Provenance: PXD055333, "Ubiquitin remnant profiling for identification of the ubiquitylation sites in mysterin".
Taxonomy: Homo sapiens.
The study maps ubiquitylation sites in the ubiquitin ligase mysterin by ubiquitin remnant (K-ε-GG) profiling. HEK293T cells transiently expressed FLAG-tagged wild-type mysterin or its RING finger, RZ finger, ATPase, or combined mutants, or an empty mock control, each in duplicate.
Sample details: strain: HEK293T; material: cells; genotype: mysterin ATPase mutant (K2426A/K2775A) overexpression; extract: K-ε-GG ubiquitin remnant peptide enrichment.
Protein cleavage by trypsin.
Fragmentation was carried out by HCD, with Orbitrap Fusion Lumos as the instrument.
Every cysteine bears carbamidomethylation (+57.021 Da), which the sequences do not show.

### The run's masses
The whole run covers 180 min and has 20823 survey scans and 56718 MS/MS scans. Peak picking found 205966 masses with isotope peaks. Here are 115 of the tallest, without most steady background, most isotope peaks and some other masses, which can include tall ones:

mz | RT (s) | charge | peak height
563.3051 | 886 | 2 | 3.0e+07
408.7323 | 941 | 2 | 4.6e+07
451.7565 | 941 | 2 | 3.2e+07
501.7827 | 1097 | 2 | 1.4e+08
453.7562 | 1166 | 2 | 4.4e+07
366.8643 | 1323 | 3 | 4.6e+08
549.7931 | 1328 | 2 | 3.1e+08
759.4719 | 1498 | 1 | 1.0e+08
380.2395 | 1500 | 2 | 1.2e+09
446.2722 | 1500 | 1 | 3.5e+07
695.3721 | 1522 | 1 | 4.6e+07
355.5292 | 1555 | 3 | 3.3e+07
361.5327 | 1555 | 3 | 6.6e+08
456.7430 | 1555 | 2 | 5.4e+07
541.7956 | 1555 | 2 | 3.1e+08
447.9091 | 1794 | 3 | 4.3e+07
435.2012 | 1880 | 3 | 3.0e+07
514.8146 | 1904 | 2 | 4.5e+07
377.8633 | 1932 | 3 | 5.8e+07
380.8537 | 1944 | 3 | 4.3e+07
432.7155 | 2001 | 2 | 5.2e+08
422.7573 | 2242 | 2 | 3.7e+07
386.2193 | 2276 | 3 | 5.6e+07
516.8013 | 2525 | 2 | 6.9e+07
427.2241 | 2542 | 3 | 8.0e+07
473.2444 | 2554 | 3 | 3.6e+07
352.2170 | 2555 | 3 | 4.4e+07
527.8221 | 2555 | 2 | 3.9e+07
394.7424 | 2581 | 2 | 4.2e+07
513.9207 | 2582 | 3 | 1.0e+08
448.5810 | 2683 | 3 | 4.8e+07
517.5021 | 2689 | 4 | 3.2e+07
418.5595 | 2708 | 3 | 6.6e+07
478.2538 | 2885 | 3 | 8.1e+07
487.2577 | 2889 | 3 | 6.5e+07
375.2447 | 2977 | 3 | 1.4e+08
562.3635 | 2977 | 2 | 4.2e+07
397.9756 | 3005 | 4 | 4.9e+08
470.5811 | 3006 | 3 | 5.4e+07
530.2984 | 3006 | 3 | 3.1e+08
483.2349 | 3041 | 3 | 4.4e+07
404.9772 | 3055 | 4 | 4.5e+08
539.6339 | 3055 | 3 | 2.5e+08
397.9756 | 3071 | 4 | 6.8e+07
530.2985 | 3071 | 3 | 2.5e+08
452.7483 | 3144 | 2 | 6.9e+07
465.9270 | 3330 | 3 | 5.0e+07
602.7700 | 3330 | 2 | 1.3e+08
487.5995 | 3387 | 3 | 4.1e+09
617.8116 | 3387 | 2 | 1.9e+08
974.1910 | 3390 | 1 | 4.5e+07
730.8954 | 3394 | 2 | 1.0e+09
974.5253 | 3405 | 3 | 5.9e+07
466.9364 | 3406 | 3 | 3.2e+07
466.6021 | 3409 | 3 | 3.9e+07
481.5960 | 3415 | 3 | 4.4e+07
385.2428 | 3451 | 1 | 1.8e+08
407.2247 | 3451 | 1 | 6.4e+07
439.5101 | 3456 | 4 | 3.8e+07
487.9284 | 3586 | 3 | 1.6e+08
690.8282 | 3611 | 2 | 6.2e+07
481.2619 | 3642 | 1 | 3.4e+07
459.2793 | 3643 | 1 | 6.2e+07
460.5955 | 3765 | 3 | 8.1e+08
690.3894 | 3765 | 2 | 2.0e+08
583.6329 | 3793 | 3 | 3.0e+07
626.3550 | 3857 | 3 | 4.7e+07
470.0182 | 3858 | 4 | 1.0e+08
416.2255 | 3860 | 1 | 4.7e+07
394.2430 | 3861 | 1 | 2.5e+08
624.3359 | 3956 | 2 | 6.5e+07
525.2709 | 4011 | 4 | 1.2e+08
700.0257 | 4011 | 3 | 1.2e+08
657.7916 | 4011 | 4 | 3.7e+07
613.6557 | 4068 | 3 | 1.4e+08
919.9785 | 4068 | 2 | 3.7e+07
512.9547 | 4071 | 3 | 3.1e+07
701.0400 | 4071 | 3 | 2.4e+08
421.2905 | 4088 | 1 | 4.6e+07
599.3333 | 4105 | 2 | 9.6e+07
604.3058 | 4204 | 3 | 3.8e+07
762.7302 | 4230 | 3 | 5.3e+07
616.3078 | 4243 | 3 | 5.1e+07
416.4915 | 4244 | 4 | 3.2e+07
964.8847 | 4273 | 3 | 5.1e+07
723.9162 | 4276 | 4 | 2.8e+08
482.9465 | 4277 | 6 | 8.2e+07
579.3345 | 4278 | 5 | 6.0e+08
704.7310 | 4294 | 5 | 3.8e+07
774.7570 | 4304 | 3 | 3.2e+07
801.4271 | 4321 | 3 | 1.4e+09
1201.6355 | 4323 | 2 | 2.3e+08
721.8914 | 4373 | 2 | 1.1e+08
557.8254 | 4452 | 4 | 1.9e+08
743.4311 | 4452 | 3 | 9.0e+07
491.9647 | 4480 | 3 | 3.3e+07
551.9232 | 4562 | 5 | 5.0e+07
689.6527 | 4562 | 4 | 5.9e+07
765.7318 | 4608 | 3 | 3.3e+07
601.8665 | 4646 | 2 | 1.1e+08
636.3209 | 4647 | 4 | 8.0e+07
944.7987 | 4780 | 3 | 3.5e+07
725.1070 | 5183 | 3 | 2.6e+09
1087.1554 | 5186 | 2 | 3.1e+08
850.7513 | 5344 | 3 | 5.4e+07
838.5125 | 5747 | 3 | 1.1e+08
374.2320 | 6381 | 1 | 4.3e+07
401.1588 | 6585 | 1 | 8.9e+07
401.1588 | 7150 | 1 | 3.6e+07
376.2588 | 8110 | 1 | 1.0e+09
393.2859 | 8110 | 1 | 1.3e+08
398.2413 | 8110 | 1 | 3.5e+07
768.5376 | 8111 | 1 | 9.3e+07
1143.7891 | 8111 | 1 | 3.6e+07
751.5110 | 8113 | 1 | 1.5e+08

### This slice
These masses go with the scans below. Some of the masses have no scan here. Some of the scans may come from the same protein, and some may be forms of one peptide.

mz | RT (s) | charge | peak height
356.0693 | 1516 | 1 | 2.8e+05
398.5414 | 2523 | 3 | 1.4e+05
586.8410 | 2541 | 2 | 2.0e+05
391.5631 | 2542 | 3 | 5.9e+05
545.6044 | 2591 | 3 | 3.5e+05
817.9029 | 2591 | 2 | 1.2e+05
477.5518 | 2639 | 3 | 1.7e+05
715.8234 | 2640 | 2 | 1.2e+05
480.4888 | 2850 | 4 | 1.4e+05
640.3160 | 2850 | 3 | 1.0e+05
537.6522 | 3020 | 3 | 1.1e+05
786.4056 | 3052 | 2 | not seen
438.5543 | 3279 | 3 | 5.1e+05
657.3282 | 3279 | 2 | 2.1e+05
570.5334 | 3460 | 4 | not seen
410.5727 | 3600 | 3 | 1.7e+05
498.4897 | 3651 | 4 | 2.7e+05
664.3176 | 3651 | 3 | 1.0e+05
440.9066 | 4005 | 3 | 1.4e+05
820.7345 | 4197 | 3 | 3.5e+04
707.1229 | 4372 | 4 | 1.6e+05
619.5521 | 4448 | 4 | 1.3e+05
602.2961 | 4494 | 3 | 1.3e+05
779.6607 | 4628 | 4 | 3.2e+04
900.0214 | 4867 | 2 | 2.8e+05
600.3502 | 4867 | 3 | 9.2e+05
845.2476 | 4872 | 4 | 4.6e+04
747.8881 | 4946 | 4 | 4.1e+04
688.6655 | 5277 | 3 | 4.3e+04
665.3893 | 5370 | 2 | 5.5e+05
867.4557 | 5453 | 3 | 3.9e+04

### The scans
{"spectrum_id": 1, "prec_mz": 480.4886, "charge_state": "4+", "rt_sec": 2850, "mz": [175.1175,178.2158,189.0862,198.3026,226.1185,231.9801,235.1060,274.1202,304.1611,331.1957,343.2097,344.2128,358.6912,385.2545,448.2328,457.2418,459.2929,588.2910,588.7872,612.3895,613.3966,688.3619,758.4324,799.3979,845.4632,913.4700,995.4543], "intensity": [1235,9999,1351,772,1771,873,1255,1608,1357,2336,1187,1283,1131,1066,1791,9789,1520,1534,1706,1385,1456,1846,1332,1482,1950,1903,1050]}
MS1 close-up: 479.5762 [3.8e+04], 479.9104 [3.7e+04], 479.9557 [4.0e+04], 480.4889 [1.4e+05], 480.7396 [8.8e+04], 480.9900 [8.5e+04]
Top candidate: LCEK(+114.04)VFDPQNDKPSK (very likely, 90%)
Fragment assignments: 226.12 = internal-PQ, 274.12 = b2, 331.20 = y3, 448.23 = y8-H2O++, 457.24 = y8++, 459.29 = y4, 588.29 = y10++, 588.79 = y10++ M+1, 688.36 = y6, 799.40 = y7-NH3, 913.47 = y8

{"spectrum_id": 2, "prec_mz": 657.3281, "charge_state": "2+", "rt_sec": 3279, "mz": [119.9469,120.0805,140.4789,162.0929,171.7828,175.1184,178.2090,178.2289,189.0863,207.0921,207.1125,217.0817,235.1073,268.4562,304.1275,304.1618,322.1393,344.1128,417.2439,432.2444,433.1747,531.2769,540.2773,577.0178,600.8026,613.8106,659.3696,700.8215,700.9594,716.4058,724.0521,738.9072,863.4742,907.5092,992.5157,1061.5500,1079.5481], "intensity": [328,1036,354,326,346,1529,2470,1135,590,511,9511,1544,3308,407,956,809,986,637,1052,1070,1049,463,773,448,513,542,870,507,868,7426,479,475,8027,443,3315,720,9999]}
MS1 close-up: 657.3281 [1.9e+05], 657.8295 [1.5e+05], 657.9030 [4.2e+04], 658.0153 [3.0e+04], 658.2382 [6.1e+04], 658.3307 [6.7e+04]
Top candidate: SFSEFGK(+114.04)LER (near certain, 99%)
Fragment assignments: 120.08 = imm F, 175.12 = y1, 189.09 = internal-SE-CO, 207.11 = a2, 217.08 = internal-SE, 235.11 = b2, 304.13 = b3-H2O, 304.16 = y2, 322.14 = b3, 417.24 = y3, 432.24 = y6++, 433.17 = b4-H2O, 531.28 = y8-H2O++, 540.28 = y8++, 613.81 = y9++, 716.41 = y5, 863.47 = y6, 992.52 = y7, 1079.55 = y8

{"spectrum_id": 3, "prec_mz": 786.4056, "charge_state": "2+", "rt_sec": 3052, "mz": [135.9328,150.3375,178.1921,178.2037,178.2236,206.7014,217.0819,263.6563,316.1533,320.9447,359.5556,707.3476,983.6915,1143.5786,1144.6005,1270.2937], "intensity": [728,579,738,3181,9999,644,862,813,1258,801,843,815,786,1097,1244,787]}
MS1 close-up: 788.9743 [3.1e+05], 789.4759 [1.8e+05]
Top candidate: SEVLGTQSK(+114.04)AFYK (toss-up, 60%); else SEVLGTQSKAFYK(+114.04) (long shot, 10%); else anything else (long shot, 30%)
Fragment assignments (top candidate): 217.08 = b2, 316.15 = b3, 1143.58 = y9

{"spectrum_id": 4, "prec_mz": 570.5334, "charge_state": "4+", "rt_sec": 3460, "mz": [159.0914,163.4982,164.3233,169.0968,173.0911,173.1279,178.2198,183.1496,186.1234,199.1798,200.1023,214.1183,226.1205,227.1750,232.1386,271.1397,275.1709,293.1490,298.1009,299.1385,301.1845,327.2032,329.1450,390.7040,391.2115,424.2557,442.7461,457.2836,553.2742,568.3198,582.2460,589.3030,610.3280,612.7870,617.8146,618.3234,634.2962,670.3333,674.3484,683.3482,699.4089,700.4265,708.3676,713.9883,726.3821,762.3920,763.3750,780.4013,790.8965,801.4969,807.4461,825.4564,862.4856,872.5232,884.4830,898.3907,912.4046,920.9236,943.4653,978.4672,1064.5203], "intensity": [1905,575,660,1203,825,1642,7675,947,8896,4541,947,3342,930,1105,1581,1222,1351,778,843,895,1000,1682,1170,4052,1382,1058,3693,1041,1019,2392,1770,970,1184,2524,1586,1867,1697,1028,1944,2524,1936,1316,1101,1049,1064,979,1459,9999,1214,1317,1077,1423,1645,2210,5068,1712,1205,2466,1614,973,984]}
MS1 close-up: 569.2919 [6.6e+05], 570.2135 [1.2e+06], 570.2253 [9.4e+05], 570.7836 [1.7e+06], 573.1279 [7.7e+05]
Top candidate: EAAQEAVK(+114.04)LCDSYEIRPGK with an M+1 precursor (likely, 80%); else anything else (long shot, 20%)
Fragment assignments: 173.09 = a2, 186.12 = y2-H2O, 301.18 = y3, 457.28 = y4, 582.25 = b6-H2O, 612.79 = y10++, 699.41 = y6, 862.49 = y7, 1064.52 = y9

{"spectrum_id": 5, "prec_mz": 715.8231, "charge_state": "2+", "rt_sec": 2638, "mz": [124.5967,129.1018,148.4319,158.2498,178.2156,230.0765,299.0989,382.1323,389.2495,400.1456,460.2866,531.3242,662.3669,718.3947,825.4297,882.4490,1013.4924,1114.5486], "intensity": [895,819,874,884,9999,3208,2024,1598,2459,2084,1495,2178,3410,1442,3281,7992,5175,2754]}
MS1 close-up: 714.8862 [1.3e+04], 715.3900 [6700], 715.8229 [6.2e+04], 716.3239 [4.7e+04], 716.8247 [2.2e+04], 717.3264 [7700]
Top candidate: DNSTMGYMAAK(+114.04)K (near certain, 98%)
Fragment assignments: 129.10 = y1-H2O, 230.08 = b2, 299.10 = b3-H2O, 389.25 = y2, 400.15 = b4-H2O, 460.29 = y3, 531.32 = y4, 662.37 = y5, 825.43 = y6, 882.45 = y7, 1013.49 = y8, 1114.55 = y9

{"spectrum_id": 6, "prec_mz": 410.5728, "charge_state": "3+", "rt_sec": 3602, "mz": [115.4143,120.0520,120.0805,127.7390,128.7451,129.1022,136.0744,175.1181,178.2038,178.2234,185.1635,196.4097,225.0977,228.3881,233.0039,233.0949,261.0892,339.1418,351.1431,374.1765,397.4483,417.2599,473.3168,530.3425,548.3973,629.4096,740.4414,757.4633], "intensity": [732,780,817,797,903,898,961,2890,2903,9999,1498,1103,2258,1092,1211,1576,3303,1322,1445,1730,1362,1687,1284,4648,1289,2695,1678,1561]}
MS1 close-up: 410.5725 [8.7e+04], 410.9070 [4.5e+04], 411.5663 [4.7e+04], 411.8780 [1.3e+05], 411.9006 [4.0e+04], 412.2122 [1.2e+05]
Top candidate: MELVQVLK(+114.04)R (near certain, 99%)
Fragment assignments: 175.12 = y1, 233.09 = a2, 261.09 = b2, 374.18 = b3, 417.26 = y2, 530.34 = y3, 629.41 = y4, 740.44 = y5-NH3, 757.46 = y5

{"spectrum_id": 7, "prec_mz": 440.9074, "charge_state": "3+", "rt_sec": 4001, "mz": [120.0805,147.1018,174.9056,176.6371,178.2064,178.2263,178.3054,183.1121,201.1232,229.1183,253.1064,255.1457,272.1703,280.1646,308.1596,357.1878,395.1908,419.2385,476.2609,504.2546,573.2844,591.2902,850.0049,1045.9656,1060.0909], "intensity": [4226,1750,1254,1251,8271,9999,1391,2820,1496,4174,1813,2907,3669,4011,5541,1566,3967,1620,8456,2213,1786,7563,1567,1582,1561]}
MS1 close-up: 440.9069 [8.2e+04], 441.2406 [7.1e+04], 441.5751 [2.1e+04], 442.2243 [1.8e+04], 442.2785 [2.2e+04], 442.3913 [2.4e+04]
Top candidate: NK(+114.04)FLIDGFPR (near certain, 99%)
Fragment assignments: 120.08 = imm F, 255.15 = y2-NH3, 272.17 = y2, 357.19 = b2, 419.24 = y3, 476.26 = y4, 504.25 = b3, 591.29 = y5

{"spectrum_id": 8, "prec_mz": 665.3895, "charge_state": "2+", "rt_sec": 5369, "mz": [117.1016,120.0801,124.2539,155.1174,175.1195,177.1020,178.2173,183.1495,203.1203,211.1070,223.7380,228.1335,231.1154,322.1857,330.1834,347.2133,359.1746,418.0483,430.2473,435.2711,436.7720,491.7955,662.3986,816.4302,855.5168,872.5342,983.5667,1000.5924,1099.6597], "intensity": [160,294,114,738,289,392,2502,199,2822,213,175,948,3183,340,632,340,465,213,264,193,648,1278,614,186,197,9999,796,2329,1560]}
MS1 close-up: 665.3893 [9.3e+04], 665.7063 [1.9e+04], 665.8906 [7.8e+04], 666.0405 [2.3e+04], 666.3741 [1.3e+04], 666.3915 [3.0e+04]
Top candidate: VMVQPINLIFR (near certain, 99%)
Fragment assignments: 120.08 = imm F, 175.12 = y1, 203.12 = a2, 228.13 = internal-VQ, 231.12 = b2, 322.19 = y2, 330.18 = b3, 359.17 = internal-MVQ, 435.27 = y3, 436.77 = y7++, 662.40 = y5, 855.52 = y7-NH3, 872.53 = y7, 983.57 = y8-NH3, 1000.59 = y8, 1099.66 = y9

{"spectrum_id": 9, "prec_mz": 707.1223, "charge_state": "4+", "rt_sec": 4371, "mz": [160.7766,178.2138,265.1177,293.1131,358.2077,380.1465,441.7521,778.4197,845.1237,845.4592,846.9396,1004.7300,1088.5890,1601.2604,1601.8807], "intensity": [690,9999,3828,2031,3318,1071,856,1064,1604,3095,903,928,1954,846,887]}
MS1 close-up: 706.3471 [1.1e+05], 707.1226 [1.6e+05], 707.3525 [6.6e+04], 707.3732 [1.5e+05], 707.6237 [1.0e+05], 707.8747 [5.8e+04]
Top candidate: YESLTDPSKLDSGK(+114.04)ELHINLIPNK (long shot, 30%); else YESLTDPSK(+114.04)LDSGKELHINLIPNK (long shot, 30%); else anything else (toss-up, 40%)
Fragment assignments (top candidate): 265.12 = a2, 293.11 = b2, 358.21 = y3, 380.15 = b3, 778.42 = y20+++, 845.12 = y22+++, 845.46 = y22+++ M+1

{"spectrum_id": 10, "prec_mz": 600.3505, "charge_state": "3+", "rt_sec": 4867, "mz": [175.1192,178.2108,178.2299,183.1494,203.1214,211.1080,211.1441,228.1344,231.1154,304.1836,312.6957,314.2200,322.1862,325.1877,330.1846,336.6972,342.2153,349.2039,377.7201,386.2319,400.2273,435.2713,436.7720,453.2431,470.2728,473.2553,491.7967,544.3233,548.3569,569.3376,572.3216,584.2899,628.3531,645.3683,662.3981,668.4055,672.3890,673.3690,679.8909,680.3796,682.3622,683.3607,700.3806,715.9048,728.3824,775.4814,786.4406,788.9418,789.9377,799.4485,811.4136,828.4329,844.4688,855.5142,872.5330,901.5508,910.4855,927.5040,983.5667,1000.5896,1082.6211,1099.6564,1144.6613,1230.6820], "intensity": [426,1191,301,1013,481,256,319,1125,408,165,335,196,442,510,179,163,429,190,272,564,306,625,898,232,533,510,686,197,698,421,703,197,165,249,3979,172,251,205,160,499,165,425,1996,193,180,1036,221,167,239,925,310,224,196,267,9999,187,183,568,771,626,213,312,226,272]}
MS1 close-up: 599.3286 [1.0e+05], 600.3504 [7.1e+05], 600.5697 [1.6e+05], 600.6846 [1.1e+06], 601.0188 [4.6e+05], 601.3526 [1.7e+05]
Relative to scan 8, the neutral mass is about 469.27 Da heavier. Recurring here: scan 8's y1, y2, y3, y5, y7, y7++, y8 and y9. Moved by the same mass: that scan's b2 to 700.38 (b5 here), b3 to 799.45 (b6 here).
Top candidate: VQK(+114.04)VMVQPINLIFR (near certain, 99%)
Fragment assignments: 175.12 = y1, 183.15 = internal-PI-CO, 203.12 = internal-VM-CO, 211.11 = b2-NH3, 211.14 = internal-PI, 228.13 = b2, 231.12 = internal-VM, 314.22 = internal-K(+114.04)V-CO, 322.19 = y2, 325.19 = internal-VQP, 330.18 = internal-VMV, 342.22 = internal-K(+114.04)V, 400.23 = b6++, 435.27 = y3, 436.77 = y7++, 453.24 = b3-NH3, 470.27 = b3, 473.26 = internal-K(+114.04)VM, 548.36 = y4, 569.34 = b4, 572.32 = internal-K(+114.04)VMV, 645.37 = y5-NH3, 662.40 = y5, 672.39 = a5, 682.36 = b5-H2O, 683.36 = b5-NH3, 700.38 = b5, 775.48 = y6, 799.45 = b6, 855.51 = y7-NH3, 872.53 = y7, 910.49 = b7-NH3, 927.50 = b7, 983.57 = y8-NH3, 1000.59 = y8, 1082.62 = y9-NH3, 1099.66 = y9, 1230.68 = y10

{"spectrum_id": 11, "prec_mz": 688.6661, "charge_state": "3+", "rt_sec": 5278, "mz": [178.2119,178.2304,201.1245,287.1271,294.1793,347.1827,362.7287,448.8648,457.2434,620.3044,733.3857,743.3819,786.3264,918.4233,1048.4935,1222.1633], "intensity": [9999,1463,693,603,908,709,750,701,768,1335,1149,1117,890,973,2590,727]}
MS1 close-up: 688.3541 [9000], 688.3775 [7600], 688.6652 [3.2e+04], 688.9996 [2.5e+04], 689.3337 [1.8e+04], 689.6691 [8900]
Top candidate: ETK(+114.04)DTDIVDEAIYYFK (very likely, 90%)
Fragment assignments: 294.18 = y2, 457.24 = y3, 620.30 = y4, 733.39 = y5, 786.33 = b6-H2O, 1048.49 = y8

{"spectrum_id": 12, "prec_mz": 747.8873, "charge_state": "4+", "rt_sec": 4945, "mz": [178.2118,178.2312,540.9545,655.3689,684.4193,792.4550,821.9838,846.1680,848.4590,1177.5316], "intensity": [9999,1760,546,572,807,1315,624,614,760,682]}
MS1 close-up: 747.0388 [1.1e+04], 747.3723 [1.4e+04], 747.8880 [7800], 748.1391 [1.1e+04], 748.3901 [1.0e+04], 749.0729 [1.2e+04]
Top candidate: YGGPPPDSVYSGVQPGIGTEVFVGK(+114.04)IPR with an M+1 precursor (toss-up, 60%); else anything else (toss-up, 40%)
Fragment assignments: 684.42 = y5, 792.46 = y14++, 1177.53 = b12

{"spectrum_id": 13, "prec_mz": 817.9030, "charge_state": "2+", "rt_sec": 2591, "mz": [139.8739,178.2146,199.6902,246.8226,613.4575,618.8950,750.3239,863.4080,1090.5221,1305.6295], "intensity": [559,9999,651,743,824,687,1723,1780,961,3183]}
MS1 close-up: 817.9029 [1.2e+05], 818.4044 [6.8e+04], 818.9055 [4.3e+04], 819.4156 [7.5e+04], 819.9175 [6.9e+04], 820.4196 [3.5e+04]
Top candidate: SK(+114.04)SQNILSTEEER (very likely, 90%)
Fragment assignments: 750.32 = y6, 863.41 = y7, 1090.52 = y9, 1305.63 = y11

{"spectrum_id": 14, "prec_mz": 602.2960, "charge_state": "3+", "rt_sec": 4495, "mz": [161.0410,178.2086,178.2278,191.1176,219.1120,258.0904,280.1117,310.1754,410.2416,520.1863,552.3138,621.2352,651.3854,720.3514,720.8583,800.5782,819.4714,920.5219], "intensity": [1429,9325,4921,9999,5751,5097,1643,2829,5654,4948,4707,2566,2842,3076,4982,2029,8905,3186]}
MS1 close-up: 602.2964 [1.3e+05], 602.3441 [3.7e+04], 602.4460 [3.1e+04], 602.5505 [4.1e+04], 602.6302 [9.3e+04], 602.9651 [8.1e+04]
Top candidate: AFFPCFDTPAVK(+114.04)YK (near certain, 99%)
Fragment assignments: 191.12 = a2, 219.11 = b2, 258.09 = internal-PC, 310.18 = y2, 410.24 = y6++, 520.19 = internal-PCFD, 552.31 = y3, 621.24 = internal-PCFDT, 651.39 = y4, 720.35 = y11++, 720.86 = y11++ M+1, 819.47 = y6, 920.52 = y7

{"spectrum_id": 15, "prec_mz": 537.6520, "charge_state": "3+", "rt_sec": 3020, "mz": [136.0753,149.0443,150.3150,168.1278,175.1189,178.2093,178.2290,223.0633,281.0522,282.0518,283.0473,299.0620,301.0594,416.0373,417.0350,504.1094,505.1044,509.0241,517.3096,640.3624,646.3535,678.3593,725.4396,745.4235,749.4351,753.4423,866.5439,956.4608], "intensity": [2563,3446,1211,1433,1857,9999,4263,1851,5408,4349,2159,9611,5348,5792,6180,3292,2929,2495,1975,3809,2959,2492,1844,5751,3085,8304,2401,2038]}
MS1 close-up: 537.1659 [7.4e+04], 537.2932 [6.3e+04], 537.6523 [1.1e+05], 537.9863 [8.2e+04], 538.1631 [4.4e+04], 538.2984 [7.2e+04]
Top candidate: ICRPLLIVEK(+114.04)QK (toss-up, 60%); else ICRPLLIVEKQK(+114.04) (toss-up, 40%)
Fragment assignments (top candidate): 517.31 = y3, 640.36 = b5, 646.35 = y4, 745.42 = y5, 749.44 = y11++, 753.44 = b6

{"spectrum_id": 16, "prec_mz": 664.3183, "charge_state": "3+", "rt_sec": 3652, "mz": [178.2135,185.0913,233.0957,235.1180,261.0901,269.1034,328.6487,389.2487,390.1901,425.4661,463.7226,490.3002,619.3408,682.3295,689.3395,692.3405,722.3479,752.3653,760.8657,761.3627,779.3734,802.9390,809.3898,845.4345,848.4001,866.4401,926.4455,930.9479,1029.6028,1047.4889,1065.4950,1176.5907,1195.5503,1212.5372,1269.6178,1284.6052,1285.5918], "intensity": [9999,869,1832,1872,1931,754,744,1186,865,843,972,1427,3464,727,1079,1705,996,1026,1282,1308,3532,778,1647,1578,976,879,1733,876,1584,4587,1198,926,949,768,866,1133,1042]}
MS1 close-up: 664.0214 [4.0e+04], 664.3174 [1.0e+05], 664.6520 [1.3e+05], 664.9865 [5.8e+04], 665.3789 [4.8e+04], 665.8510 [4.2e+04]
Top candidate: EMLPHVGVSDFCETK(+114.04)K (very likely, 95%)
Fragment assignments: 233.10 = a2, 235.12 = internal-PH, 261.09 = b2, 389.25 = y2, 390.19 = y5++, 463.72 = y6++, 490.30 = y3, 619.34 = y4, 689.34 = b6-H2O, 692.34 = y11++, 760.87 = y12++, 761.36 = y5-H2O, 779.37 = y5, 809.39 = y13++, 845.43 = b8-H2O, 926.45 = y6, 1047.49 = b10-H2O, 1065.50 = b10, 1284.61 = y10

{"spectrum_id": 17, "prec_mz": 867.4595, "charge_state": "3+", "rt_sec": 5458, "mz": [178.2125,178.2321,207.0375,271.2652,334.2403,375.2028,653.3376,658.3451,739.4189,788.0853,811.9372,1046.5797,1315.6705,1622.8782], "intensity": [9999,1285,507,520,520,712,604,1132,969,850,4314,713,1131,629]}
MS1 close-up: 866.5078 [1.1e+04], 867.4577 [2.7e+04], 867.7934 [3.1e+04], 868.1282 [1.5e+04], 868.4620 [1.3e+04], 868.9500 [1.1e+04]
Top candidate: (-17.03)-QQPPAVQFVPPLPEWK(+114.04)TSAVQR (toss-up, 60%); else anything else (toss-up, 40%)
Fragment assignments: 375.20 = internal-VQF, 658.35 = y10++, 811.94 = y13++, 1315.67 = y10, 1622.88 = y13

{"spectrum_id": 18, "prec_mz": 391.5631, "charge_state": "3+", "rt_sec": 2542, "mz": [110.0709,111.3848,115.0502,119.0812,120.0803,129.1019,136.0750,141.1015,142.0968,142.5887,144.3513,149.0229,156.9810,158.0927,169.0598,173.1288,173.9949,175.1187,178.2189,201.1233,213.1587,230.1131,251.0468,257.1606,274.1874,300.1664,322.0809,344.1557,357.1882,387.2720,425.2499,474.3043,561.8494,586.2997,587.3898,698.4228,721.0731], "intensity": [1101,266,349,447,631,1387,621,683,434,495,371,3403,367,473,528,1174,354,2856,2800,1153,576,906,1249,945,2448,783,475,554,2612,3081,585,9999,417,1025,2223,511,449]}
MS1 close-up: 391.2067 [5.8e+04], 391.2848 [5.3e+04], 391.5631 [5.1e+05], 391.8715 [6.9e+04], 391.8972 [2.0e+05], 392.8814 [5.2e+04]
Top candidate: NK(+114.04)TQISLVR (near certain, 99%)
Fragment assignments: 158.09 = y1-NH3, 173.13 = internal-IS-CO, 175.12 = y1, 201.12 = internal-IS, 213.16 = internal-LV, 230.11 = internal-TQ, 257.16 = y2-NH3, 274.19 = y2, 357.19 = b2, 387.27 = y3, 474.30 = y4, 586.30 = b4, 587.39 = y5, 698.42 = y6-NH3

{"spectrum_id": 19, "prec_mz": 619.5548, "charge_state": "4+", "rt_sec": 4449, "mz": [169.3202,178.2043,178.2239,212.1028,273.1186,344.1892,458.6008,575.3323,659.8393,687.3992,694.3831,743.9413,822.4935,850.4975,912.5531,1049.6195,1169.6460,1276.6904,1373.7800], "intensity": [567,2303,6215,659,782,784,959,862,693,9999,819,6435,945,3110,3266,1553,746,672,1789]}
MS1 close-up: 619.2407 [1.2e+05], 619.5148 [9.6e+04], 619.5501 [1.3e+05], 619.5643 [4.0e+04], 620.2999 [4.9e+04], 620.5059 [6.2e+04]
Top candidate: unassigned

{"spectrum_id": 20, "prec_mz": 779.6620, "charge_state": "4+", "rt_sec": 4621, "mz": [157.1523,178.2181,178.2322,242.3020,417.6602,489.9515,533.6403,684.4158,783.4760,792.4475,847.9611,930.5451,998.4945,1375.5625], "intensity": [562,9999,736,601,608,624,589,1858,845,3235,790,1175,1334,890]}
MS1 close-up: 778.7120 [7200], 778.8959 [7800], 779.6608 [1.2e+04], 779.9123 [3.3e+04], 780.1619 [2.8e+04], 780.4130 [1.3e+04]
Top candidate: KYGGPPPDSVYSGVQPGIGTEVFVGK(+114.04)IPR (toss-up, 60%); else anything else (toss-up, 40%)
Fragment assignments: 684.42 = y5, 783.48 = y6, 792.45 = y14++, 847.96 = y15-NH3++, 930.55 = y7, 998.49 = b10

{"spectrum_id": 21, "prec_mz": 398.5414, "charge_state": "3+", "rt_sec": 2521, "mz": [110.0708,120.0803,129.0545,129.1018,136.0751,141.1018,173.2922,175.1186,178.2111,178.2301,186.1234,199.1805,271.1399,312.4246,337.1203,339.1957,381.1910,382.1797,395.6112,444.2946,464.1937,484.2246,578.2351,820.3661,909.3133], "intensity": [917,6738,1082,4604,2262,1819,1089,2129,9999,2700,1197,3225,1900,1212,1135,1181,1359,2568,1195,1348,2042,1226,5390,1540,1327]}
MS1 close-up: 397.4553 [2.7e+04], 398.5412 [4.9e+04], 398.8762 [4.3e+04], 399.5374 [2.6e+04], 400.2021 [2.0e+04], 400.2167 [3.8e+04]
Top candidate: LIFK(+114.04)NCER (near certain, 99%)
Fragment assignments: 120.08 = imm F, 175.12 = y1, 199.18 = a2, 464.19 = y3, 484.22 = y6++, 578.24 = y4, 820.37 = y5

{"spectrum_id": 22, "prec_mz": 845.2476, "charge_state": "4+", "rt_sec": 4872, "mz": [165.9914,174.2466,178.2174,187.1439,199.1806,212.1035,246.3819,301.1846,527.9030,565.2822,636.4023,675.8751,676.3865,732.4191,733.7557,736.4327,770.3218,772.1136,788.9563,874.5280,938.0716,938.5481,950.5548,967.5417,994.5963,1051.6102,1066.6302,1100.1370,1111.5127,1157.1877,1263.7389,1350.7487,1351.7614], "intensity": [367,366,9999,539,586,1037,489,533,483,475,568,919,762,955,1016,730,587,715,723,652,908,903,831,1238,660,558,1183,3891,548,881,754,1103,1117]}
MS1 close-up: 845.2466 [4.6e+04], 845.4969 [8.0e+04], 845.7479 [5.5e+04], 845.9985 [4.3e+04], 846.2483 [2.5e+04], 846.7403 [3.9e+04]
Top candidate: LLGGVTIAQGGVLPNIQAVLLPKK(+114.04)TESHKPGK (long shot, 35%); else LLGGVTIAQGGVLPNIQAVLLPKKTESHK(+114.04)PGK (long shot, 30%); else LLGGVTIAQGGVLPNIQAVLLPK(+114.04)KTESHKPGK (long shot, 25%)
Fragment assignments (top candidate): 199.18 = a2, 301.18 = y3, 636.40 = b7-H2O, 675.88 = y11++, 732.42 = y12++, 733.76 = y19+++, 788.96 = y13++, 967.54 = b11, 994.60 = y17++, 1051.61 = y18++, 1066.63 = b12, 1100.14 = y19++, 1350.75 = y11, 1351.76 = y11 M+1

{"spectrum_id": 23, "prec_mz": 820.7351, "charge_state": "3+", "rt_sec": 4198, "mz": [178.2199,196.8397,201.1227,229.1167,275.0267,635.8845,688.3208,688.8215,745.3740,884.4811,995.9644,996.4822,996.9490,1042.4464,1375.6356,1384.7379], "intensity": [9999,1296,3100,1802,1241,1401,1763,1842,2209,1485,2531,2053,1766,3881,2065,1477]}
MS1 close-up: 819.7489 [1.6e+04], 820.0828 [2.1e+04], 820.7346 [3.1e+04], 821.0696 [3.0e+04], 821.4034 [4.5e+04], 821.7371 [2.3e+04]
Top candidate: EVLQK(+114.04)EMLPHVGVSDFCETK (toss-up, 60%); else anything else (toss-up, 40%)
Fragment assignments: 201.12 = a2, 229.12 = b2, 688.32 = y12++, 688.82 = y12++ M+1, 995.96 = y16++, 1042.45 = y9, 1375.64 = y12

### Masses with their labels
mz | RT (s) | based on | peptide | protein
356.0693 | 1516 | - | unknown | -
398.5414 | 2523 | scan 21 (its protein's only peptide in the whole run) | LIFK(+114.04)NCER | TRIM33 (rests on one peptide)
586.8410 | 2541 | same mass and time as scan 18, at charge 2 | NK(+114.04)TQISLVR | POLR2B
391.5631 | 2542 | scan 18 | NK(+114.04)TQISLVR | POLR2B
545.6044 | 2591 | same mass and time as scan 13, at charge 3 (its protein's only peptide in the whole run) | SK(+114.04)SQNILSTEEER | SLC18B1 (rests on one peptide)
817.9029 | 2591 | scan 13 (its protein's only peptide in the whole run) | SK(+114.04)SQNILSTEEER | SLC18B1 (rests on one peptide)
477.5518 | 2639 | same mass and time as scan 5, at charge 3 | DNSTMGYMAAK(+114.04)K | HSP90AA1
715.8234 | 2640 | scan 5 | DNSTMGYMAAK(+114.04)K | HSP90AA1
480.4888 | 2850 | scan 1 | LCEK(+114.04)VFDPQNDKPSK | ARPC3
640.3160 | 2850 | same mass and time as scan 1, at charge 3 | LCEK(+114.04)VFDPQNDKPSK | ARPC3
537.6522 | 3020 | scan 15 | ICRPLLIVEK(+114.04)QK (site uncertain) | POLR2B
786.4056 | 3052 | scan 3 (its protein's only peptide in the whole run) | SEVLGTQSK(+114.04)AFYK (uncertain) | YKT6, if the peptide is right (rests on one peptide)
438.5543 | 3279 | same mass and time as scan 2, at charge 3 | SFSEFGK(+114.04)LER | HNRNPR
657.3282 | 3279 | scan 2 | SFSEFGK(+114.04)LER | HNRNPR
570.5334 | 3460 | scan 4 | EAAQEAVK(+114.04)LCDSYEIRPGK with an M+1 precursor (uncertain) | HNRNPR, if the peptide is right
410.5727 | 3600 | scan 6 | MELVQVLK(+114.04)R | NDUFA12
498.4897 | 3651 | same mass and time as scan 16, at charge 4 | EMLPHVGVSDFCETK(+114.04)K | POLR2B
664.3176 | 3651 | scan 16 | EMLPHVGVSDFCETK(+114.04)K | POLR2B
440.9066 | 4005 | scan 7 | NK(+114.04)FLIDGFPR | CMPK1
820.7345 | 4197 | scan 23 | EVLQK(+114.04)EMLPHVGVSDFCETK (uncertain) | POLR2B, if the peptide is right
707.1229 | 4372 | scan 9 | YESLTDPSKLDSGK(+114.04)ELHINLIPNK (only a guess) | HSP90AA1 (or a close relative), if the peptide is right
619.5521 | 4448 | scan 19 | unknown | -
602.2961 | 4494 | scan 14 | AFFPCFDTPAVK(+114.04)YK | RNPEP
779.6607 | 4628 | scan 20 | KYGGPPPDSVYSGVQPGIGTEVFVGK(+114.04)IPR (uncertain) | HNRNPR, if the peptide is right
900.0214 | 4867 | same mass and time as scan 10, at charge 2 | VQK(+114.04)VMVQPINLIFR | SNRPE
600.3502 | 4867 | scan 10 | VQK(+114.04)VMVQPINLIFR | SNRPE
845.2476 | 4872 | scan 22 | LLGGVTIAQGGVLPNIQAVLLPKK(+114.04)TESHKPGK (site uncertain) | H2AC21
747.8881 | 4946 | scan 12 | YGGPPPDSVYSGVQPGIGTEVFVGK(+114.04)IPR with an M+1 precursor (uncertain) | HNRNPR, if the peptide is right
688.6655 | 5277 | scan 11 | ETK(+114.04)DTDIVDEAIYYFK | ARPC3
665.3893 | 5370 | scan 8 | VMVQPINLIFR | SNRPE
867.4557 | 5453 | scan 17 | (-17.03)-QQPPAVQFVPPLPEWK(+114.04)TSAVQR (uncertain) | KDM1A, if the peptide is right

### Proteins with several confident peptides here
- Scans 1 and 11: 2 peptides of Actin-related protein 2/3 complex subunit 3 (ARPC3, O15145). These scans cover residues 35-50 and 144-158 of its 178 residues.
- Scans 8 and 10: 2 peptides of Small nuclear ribonucleoprotein E (SNRPE, P62304). These scans cover residues 10-23 of its 92 residues.
- Scans 15, 16 and 18: 3 peptides of DNA-directed RNA polymerase II subunit RPB2 (POLR2B, P30876). These scans cover residues 346-361, 621-632 and 1142-1150 of its 1174 residues. Scan 23 may belong here too.